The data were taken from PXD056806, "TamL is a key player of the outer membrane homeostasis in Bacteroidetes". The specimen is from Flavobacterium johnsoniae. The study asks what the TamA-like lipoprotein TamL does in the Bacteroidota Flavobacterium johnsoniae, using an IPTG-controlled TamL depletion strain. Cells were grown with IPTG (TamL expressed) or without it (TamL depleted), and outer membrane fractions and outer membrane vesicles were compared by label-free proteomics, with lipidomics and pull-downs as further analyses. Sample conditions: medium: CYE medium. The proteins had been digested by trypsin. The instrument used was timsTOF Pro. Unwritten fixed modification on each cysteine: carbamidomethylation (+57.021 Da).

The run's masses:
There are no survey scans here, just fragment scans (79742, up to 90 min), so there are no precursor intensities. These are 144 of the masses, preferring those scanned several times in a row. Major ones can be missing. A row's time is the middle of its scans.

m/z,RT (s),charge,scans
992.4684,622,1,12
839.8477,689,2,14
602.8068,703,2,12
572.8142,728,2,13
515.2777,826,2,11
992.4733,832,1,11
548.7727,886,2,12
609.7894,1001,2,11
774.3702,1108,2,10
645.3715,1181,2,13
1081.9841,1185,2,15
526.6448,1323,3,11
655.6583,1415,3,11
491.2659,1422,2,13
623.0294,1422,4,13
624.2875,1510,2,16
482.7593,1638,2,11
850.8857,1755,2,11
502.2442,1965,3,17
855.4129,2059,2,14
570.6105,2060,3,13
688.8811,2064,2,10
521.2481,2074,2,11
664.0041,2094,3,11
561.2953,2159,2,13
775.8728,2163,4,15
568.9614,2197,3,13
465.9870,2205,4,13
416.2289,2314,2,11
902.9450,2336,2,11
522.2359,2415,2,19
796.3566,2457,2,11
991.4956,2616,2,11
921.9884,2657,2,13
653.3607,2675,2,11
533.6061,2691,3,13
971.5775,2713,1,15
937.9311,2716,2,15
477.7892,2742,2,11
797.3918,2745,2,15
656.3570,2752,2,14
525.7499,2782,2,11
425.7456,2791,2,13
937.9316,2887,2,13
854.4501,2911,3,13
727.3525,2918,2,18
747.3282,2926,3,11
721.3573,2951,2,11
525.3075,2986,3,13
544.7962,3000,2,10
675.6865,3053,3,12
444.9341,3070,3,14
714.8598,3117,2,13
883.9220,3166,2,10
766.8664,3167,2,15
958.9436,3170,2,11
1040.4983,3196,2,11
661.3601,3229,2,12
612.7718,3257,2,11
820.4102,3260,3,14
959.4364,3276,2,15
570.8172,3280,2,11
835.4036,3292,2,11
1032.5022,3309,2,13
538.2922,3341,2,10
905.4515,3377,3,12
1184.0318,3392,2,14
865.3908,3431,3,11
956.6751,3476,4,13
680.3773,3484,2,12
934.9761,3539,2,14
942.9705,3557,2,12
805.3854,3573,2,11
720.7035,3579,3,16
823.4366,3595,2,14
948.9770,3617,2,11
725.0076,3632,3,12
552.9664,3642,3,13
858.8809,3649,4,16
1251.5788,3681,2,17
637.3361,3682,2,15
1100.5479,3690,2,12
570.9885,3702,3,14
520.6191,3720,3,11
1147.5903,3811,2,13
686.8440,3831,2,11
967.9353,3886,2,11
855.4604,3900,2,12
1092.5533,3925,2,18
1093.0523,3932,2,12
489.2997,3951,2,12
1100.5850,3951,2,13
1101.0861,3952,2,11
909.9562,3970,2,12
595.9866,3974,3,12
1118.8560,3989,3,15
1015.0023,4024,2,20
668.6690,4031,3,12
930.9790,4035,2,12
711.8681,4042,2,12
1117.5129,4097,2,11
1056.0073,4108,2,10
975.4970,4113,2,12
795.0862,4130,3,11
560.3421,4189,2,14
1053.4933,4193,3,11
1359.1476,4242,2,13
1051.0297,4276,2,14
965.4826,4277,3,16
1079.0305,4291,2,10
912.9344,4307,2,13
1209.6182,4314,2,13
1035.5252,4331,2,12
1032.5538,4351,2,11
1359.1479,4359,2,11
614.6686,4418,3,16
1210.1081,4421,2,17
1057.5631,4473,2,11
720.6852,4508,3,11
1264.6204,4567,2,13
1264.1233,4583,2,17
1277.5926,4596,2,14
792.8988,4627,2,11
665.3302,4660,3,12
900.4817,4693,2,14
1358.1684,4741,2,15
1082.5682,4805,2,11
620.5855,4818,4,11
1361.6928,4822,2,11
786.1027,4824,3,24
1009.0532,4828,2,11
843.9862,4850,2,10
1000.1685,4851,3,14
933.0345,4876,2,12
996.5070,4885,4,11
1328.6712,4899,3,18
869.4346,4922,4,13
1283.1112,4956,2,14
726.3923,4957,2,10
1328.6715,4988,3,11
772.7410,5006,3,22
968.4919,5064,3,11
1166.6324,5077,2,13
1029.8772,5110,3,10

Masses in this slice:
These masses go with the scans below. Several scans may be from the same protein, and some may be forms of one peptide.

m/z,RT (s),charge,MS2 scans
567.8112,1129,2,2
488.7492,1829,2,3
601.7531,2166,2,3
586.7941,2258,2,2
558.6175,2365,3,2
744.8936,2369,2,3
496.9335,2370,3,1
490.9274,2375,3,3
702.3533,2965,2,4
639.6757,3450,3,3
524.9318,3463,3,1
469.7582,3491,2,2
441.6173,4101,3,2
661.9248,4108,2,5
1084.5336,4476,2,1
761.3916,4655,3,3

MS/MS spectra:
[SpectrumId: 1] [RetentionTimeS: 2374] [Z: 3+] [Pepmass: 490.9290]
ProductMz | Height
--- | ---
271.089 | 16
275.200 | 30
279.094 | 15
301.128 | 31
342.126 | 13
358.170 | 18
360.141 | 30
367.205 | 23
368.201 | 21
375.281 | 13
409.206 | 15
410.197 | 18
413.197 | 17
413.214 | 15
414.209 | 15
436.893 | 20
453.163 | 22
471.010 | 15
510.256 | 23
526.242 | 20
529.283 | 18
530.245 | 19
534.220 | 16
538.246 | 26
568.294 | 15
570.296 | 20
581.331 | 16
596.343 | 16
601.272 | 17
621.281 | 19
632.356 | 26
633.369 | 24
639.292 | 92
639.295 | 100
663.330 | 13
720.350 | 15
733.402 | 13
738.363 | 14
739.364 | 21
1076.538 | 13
Assignment: TLT[-18.0106]PDEVTEEVKK [20%]; T[-18.0106]LTPDEVTEEVKK [20%]; something else [60%]
Too few site-determining ions to place the modification firmly.
Peaks accounted for (top candidate): y2 +KK = 275.20, y5 +EEV = 632.36, y6 +T = 733.40, y6 2+ = 367.21, y9 +DEV = 1076.54, b5 = 510.26, b6 +E = 639.30, b7 +V = 738.36, b6-H2O = 621.28, b7-H2O = 720.35, int PDE = 342.13, int LT[-18.0106]PD = 409.21

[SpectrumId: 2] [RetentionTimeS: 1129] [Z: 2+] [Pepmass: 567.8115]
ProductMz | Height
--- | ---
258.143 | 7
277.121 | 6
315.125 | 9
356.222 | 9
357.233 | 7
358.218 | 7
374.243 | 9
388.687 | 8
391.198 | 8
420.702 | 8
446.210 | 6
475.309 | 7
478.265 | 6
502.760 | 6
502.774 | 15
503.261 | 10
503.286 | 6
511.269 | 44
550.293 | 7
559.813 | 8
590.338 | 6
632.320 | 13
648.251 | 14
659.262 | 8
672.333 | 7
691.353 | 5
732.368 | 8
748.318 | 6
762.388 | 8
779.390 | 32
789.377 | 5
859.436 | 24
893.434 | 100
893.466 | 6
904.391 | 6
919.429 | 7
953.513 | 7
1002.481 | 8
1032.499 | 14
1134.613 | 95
Assignment: LKNFEEQVK [99%]
Peaks accounted for: y3 +QVK = 374.24, y4 +E = 503.29, y5 +E = 632.32, y6 +F = 779.39, y7 +N = 893.43, y8 2+ +K = 511.27, y8-NH3 2+ = 502.76, p = 1134.61

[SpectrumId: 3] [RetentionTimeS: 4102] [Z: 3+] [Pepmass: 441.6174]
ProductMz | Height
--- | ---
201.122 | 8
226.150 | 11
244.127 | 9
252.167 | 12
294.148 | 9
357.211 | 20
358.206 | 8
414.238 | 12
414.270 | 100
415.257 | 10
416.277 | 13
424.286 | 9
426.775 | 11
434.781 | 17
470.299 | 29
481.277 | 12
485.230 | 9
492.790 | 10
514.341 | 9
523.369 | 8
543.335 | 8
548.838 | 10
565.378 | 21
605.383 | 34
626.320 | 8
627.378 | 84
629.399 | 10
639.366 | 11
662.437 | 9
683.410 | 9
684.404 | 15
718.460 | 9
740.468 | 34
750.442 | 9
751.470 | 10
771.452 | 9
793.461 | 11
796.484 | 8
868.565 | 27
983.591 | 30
Assignment: ILLDKINVPGIK [99%]
Peaks accounted for: y4 = 414.27, y6 +NV = 627.38, y7 +I = 740.47, y8 +K = 868.57, y8 2+ = 434.78, y9 +D = 983.59, y10 2+ +L = 548.84, y11 2+ +L = 605.38, b5-H2O = 565.38, int DK = 244.13, int LDK = 357.21, int LLDK = 470.30

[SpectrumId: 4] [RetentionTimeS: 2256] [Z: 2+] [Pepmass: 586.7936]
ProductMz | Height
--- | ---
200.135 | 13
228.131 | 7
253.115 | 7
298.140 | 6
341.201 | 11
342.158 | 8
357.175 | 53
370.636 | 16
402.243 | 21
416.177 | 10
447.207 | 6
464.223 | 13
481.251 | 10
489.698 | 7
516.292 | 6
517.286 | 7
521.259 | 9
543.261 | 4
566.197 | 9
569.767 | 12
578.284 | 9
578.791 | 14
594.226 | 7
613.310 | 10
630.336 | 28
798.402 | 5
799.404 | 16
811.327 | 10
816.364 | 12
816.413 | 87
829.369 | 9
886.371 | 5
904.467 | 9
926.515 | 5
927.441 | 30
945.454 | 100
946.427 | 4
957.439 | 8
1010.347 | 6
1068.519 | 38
Assignment: NLEWNNGAVR [99%]
Peaks accounted for: y4 = 402.24, y5 +N = 516.29, y6 +N = 630.34, y7 +W = 816.41, y8 +E = 945.45, b2 +NL = 228.13, b3 +E = 357.18, b4 +W = 543.26, y6-NH3 = 613.31, y8-H2O = 927.44, y8-H2O 2+ = 464.22, y9-NH3 2+ = 521.26, b7-NH3 = 811.33, a2 = 200.14, p-NH3 2+ = 578.28

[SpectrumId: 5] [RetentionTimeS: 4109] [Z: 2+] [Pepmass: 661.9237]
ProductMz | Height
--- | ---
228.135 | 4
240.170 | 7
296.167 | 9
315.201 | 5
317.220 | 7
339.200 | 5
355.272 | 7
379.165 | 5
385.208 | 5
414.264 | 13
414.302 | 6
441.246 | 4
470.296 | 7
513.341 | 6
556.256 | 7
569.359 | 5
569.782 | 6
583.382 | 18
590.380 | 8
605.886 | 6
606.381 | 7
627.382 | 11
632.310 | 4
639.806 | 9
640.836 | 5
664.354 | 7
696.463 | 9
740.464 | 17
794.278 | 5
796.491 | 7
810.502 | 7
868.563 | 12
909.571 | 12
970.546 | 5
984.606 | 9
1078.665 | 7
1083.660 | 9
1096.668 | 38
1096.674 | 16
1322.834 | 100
Same neutral mass as scan 3, in a different charge state and at about the same time. Shared peaks include that scan's y4, y6, y7 and y8.
Assignment: ILLDKINVPGIK [99%]
Peaks accounted for: y3 +GIK = 317.22, y4 +P = 414.26, y5 +V = 513.34, y6 +N = 627.38, y7 +I = 740.46, y8 +K = 868.56, y10 +LD = 1096.67, b5 = 583.38, b6 +I = 696.46, b7 +N = 810.50, b8 +V = 909.57, y10-H2O = 1078.67, p = 1322.83, int LLDK = 470.30

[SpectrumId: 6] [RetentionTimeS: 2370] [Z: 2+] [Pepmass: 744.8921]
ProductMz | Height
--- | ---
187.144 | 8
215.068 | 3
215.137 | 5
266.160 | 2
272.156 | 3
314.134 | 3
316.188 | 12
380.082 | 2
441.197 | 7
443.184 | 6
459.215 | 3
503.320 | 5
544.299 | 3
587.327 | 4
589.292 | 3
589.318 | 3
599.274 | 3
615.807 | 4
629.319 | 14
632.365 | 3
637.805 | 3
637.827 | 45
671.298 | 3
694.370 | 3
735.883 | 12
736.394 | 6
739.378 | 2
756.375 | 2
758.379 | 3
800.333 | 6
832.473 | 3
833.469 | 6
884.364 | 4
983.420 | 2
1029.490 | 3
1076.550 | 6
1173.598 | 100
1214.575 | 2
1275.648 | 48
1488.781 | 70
Assignment: TLTPDEVTEEVKK [99%]
Peaks accounted for: y4 = 503.32, y5 +E = 632.37, y7 +VT = 832.47, y9 +DE = 1076.55, y10 +P = 1173.60, y11 2+ +T = 637.83, y12 2+ +L = 694.37, b2 +TL = 215.14, b3 +T = 316.19, b7 = 756.38, b11 = 1214.58, y11-NH3 2+ = 629.32, a2 = 187.14, p-H2O 2+ = 735.88, p-NH3 2+ = 736.39, p = 1488.78, int TPD = 314.13, int PDEV = 441.20

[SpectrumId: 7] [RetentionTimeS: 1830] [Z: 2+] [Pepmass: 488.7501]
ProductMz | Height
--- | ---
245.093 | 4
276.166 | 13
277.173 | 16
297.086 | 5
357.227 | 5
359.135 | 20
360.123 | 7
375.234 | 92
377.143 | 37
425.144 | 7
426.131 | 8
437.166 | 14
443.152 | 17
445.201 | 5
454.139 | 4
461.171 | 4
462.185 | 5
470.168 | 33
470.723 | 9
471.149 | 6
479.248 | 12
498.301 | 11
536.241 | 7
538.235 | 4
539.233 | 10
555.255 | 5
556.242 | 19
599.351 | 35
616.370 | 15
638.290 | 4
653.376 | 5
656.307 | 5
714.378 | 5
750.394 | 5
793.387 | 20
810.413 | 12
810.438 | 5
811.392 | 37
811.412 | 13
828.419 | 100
Assignment: not identified

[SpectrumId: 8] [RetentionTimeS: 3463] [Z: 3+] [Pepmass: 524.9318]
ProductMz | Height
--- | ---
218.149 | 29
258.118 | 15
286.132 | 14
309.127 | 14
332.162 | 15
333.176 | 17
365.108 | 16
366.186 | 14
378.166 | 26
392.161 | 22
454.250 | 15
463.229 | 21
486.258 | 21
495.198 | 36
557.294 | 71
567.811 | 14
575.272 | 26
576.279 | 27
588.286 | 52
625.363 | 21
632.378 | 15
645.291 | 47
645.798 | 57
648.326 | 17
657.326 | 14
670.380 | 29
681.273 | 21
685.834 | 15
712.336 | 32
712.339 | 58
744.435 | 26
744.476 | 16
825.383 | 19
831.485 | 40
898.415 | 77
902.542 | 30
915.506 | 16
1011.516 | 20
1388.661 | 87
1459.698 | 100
Assignment: IAVDYLWHGNADAK [99%]
Peaks accounted for: y2 +AK = 218.15, y3 +D = 333.18, y6 +GNA = 575.27, y7 +H = 712.34, y8 +W = 898.42, y9 +L = 1011.52, y11 2+ +DY = 645.29, y12 +V = 1388.66, y13 +A = 1459.70, y12-H2O 2+ = 685.83, b10-H2O 2+ = 576.28, int HGN = 309.13, int VDY = 378.17, int YLW = 463.23, y11 2+ isotope = 645.80

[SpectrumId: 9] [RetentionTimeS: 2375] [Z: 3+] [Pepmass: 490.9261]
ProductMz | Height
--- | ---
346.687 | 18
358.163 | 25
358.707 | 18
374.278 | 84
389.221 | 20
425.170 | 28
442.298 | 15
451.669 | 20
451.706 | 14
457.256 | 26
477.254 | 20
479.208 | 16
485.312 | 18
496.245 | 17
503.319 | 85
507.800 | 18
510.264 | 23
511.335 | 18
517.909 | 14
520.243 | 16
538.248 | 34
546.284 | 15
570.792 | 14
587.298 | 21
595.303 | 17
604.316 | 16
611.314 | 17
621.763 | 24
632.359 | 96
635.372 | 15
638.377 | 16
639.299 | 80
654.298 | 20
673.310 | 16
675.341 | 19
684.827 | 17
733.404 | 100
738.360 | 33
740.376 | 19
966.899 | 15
Assignment: TLT[-18.0106]PDEVTEEVKK [45%]; T[-18.0106]LTPDEVTEEVKK [45%]; something else [10%]
Too few site-determining ions to place the modification firmly.
Peaks accounted for (top candidate): y3 +VKK = 374.28, y4 +E = 503.32, y5 +E = 632.36, y6 +T = 733.40, y10 2+ = 587.30, b5 = 510.26, b6 +E = 639.30, b7 +V = 738.36, y4-H2O = 485.31, int EEV = 358.16

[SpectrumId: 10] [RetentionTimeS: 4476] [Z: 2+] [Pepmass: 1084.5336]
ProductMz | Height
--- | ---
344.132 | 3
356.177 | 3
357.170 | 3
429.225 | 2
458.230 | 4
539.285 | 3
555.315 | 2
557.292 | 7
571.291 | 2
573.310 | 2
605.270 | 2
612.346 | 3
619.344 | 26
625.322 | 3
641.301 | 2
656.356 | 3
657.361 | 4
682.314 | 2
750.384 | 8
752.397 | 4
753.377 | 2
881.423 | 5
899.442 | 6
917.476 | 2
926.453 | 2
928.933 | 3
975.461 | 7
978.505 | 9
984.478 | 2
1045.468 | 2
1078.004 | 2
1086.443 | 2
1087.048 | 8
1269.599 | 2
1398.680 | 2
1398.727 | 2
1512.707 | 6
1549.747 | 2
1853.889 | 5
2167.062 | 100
Assignment: VTLDQVNEQYEVMPEVFK [99%]
Peaks accounted for: y5 = 619.34, y6 +M = 750.38, y8 +EV = 978.51, y9 2+ +Y = 571.29, y10 +Q = 1269.60, y11 +E = 1398.68, y12 +N = 1512.71, y16 2+ = 984.48, b5 = 557.29, b6 +V = 656.36, b8 +NE = 899.44, b13 = 1549.75, y16-H2O 2+ = 975.46, b5-H2O = 539.29, b7-H2O = 752.40, b7-NH3 = 753.38, b8-H2O = 881.42

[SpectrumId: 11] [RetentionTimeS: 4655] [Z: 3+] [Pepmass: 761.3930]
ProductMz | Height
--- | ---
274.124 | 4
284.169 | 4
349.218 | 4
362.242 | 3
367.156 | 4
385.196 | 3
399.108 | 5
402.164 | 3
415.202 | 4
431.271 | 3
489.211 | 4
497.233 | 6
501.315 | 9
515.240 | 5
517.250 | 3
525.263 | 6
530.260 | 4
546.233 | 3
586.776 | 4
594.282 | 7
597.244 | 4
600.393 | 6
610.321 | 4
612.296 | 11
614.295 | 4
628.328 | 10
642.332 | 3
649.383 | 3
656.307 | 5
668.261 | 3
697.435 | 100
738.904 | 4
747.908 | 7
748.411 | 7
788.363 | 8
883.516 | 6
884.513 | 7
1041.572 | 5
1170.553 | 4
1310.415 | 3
Assignment: IEGNTICPLGDAASWPVAAAIR [90%]
Peaks accounted for: y5 = 501.32, y6 +V = 600.39, y7 +P = 697.44, y7 2+ = 349.22, y8 +W = 883.52, y10 +AS = 1041.57, y15 2+ = 747.91, b5 = 515.24, b6 +I = 628.33, b7 +C = 788.36, b11 = 1170.55, y15-H2O 2+ = 738.90, b5-H2O = 497.23, b6-H2O = 610.32, int IC = 274.12, int EGNT = 402.16, int NTIC = 489.21, int PLGDAA = 525.26, y15 2+ isotope = 748.41

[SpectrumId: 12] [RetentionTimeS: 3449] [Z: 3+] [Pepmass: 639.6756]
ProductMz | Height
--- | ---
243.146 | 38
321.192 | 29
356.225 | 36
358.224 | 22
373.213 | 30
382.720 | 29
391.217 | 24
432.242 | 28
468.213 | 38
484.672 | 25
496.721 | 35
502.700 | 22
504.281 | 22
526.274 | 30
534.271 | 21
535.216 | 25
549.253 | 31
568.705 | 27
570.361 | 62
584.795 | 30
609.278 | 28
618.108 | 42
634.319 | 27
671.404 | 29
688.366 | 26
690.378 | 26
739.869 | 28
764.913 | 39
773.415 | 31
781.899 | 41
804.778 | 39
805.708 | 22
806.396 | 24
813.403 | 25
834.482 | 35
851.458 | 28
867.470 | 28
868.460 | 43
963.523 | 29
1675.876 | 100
Assignment: NKLPLDWSEYTPTKPK [90%]
Peaks accounted for: y5 = 570.36, y6 +T = 671.40, y7 +Y = 834.48, y8 +E = 963.52, b2 +NK = 243.15, b3 +L = 356.23, b7 = 867.47

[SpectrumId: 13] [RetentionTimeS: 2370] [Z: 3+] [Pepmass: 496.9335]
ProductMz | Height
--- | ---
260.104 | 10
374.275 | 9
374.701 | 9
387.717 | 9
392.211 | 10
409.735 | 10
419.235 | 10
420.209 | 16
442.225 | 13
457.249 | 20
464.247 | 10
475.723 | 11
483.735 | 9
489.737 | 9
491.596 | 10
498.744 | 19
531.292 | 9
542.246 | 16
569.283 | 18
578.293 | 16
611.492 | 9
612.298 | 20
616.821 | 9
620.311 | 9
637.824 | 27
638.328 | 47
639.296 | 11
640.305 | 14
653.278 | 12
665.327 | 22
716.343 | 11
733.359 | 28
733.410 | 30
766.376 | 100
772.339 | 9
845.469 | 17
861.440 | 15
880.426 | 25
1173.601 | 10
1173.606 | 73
Assignment: TLTPDEVTEEVKK [90%]
Peaks accounted for: y3 +VKK = 374.28, y6 +TEE = 733.41, y10 = 1173.60, y11 2+ +T = 637.82, y10-H2O 2+ = 578.29, b6-H2O = 639.30

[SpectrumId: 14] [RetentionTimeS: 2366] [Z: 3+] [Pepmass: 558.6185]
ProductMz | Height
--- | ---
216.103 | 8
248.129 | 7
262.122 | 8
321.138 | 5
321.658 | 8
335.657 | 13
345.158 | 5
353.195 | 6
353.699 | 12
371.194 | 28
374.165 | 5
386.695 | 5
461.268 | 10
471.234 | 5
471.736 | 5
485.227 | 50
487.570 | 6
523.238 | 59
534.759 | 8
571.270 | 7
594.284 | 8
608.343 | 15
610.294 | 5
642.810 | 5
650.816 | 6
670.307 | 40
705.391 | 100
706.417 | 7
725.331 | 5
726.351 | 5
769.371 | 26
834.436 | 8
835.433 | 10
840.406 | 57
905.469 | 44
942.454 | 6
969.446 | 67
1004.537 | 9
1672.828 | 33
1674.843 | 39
Assignment: NRDHFVAEPFSQVK [99%]
Peaks accounted for: y4 = 461.27, y5 +F = 608.34, y6 +P = 705.39, y6 2+ = 353.20, y7 +E = 834.44, y8 +A = 905.47, y9 +V = 1004.54, b4 = 523.24, b4 2+ = 262.12, b5 +F = 670.31, b5 2+ = 335.66, b6 +V = 769.37, b7 +A = 840.41, b8 +E = 969.45, b8 2+ = 485.23, b11 2+ +PFS = 650.82

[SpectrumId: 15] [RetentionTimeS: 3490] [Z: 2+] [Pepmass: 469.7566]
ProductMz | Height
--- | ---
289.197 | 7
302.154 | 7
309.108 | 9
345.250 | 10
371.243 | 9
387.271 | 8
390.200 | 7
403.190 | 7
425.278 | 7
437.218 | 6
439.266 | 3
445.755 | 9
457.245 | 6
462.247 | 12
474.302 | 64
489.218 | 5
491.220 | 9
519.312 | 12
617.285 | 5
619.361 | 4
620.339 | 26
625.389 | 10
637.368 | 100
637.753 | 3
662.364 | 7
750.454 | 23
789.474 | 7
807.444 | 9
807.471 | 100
Assignment: MGLYSVIR [90%]
Peaks accounted for: y3 +VIR = 387.27, y4 +S = 474.30, y5 +Y = 637.37, y6 +L = 750.45, y7 +G = 807.47, b3 +MGL = 302.15, y5-H2O = 619.36, y5-NH3 = 620.34

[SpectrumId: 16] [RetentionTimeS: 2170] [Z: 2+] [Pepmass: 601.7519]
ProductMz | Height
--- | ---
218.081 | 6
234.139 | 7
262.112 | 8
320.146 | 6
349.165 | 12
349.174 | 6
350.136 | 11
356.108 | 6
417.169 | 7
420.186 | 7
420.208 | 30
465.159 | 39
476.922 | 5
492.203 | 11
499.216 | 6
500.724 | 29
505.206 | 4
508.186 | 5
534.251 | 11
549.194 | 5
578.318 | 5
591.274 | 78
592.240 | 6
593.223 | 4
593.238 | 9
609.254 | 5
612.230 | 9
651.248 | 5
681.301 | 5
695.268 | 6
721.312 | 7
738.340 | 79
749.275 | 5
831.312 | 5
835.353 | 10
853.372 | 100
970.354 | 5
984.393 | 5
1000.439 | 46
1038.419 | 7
Assignment: SDFDFGNADSK [99%]
Peaks accounted for: y3 +DSK = 349.17, y4 +A = 420.21, y5 +N = 534.25, y6 +G = 591.27, y7 +F = 738.34, y8 +D = 853.37, y9 +F = 1000.44, y9 2+ = 500.72, b3 +SDF = 350.14, b4 +D = 465.16, b5 +F = 612.23, y7-NH3 = 721.31, y8-H2O = 835.35, y9-NH3 2+ = 492.20, b6-H2O = 651.25, p-NH3 2+ = 593.24

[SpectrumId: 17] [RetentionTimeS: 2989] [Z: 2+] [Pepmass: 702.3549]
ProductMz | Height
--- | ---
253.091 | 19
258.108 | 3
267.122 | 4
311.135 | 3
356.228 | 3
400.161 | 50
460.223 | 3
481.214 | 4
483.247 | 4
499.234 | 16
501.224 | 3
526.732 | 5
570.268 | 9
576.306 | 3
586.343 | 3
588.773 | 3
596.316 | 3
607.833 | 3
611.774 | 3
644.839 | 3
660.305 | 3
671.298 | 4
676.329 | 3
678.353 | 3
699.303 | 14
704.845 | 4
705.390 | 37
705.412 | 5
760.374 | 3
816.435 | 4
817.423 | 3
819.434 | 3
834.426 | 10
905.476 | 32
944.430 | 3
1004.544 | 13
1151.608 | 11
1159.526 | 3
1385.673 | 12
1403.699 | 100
Relative to scan 14, the neutral mass is about 270.14 Da lighter. The peaks in common include that scan's y6, y7, y8 and y9. Shifted by that mass: scan 14's b5 to 400.16 (b3 here), b6 to 499.23 (b4 here), b7 to 570.27 (b5 here), b8 to 699.30 (b6 here).
Assignment: DHFVAEPFSQVK [99%]
Peaks accounted for: y6 = 705.39, y7 +E = 834.43, y8 +A = 905.48, y9 +V = 1004.54, y10 +F = 1151.61, y10 2+ = 576.31, y11 2+ +H = 644.84, b2 +DH = 253.09, b3 +F = 400.16, b4 +V = 499.23, b5 +A = 570.27, b6 +E = 699.30, y3-H2O = 356.23, y7-H2O = 816.44, y7-NH3 = 817.42, b4-H2O = 481.21, p = 1403.70

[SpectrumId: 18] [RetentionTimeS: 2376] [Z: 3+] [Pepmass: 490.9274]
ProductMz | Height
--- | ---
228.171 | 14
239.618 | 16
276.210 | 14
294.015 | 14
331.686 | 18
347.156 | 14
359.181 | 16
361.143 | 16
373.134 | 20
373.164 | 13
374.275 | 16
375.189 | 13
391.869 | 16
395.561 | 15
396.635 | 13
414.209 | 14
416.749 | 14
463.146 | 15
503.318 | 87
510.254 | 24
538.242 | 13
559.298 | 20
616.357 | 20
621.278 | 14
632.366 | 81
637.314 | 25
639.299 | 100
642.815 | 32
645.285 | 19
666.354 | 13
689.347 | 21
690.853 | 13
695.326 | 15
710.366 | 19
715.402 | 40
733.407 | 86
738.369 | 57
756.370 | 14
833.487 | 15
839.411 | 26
Assignment: T[-18.0106]LTPDEVTEEVKK [30%]; TLT[-18.0106]PDEVTEEVKK [30%]; TLTPD[-18.0106]EVTEEVKK [10%]; TLTPDE[-18.0106]VTEEVKK [10%]; something else [20%]
Too few site-determining ions to place the modification firmly.
Peaks accounted for (top candidate): y3 +VKK = 374.28, y4 +E = 503.32, y5 +E = 632.37, y6 +T = 733.41, y10 3+ = 391.87, b5 = 510.25, b6 +E = 639.30, b7 +V = 738.37, b8 +T = 839.41, y6-H2O = 715.40, b6-H2O = 621.28, a7 = 710.37, int VK = 228.17

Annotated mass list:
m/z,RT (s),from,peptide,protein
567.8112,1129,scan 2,LKNFEEQVK,"Murein L,D-transpeptidase YcbB/YkuD (A0A1M5JI62)"
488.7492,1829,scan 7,not assigned,-
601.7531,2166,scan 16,SDFDFGNADSK,"Formylglycine-generating enzyme, required for sulfatase activity, contains SUMF1/FGE domain (A0A1M5NXV8)"
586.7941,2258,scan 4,NLEWNNGAVR,"Murein L,D-transpeptidase YcbB/YkuD (A0A1M5JI62)"
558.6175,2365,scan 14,NRDHFVAEPFSQVK,NADH-quinone oxidoreductase subunit F (A0A1M5H632)
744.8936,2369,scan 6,TLTPDEVTEEVKK,NADH-quinone oxidoreductase subunit F (A0A1M5H632)
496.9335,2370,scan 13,TLTPDEVTEEVKK,NADH-quinone oxidoreductase subunit F (A0A1M5H632)
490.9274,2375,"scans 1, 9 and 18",TLT[-18.0106]PDEVTEEVKK (site uncertain),NADH-quinone oxidoreductase subunit F (A0A1M5H632)
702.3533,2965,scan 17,DHFVAEPFSQVK,NADH-quinone oxidoreductase subunit F (A0A1M5H632)
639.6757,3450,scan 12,NKLPLDWSEYTPTKPK,Methionine synthase (A0A1M5GI80)
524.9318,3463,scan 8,IAVDYLWHGNADAK,cellulase (A5FL64)
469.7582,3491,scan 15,MGLYSVIR,NADH dehydrogenase subunit M (A0A1M5H613)
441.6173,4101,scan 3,ILLDKINVPGIK,NADH-quinone oxidoreductase subunit F (A0A1M5H632)
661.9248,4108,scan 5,ILLDKINVPGIK,NADH-quinone oxidoreductase subunit F (A0A1M5H632)
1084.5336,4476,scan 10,VTLDQVNEQYEVMPEVFK,HEAT repeat domain-containing protein (A5FH44)
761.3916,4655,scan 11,IEGNTICPLGDAASWPVAAAIR,NADH-quinone oxidoreductase subunit F (A0A1M5H632)

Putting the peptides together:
- Scans 2 and 4: 2 peptides of Murein L,D-transpeptidase YcbB/YkuD (SAMN05444388_102545, A0A1M5JI62). These scans cover residues 57-65 and 390-399 of its 523 residues.
- Scans 3, 5, 6, 9, 11, 13, 14 and 17: 5 peptides of NADH-quinone oxidoreductase subunit F (SAMN05444388_101709, A0A1M5H632). These scans cover residues 5-16, 36-48, 395-416 and 434-447 of its 456 residues. Scans 1 and 18 may belong here too.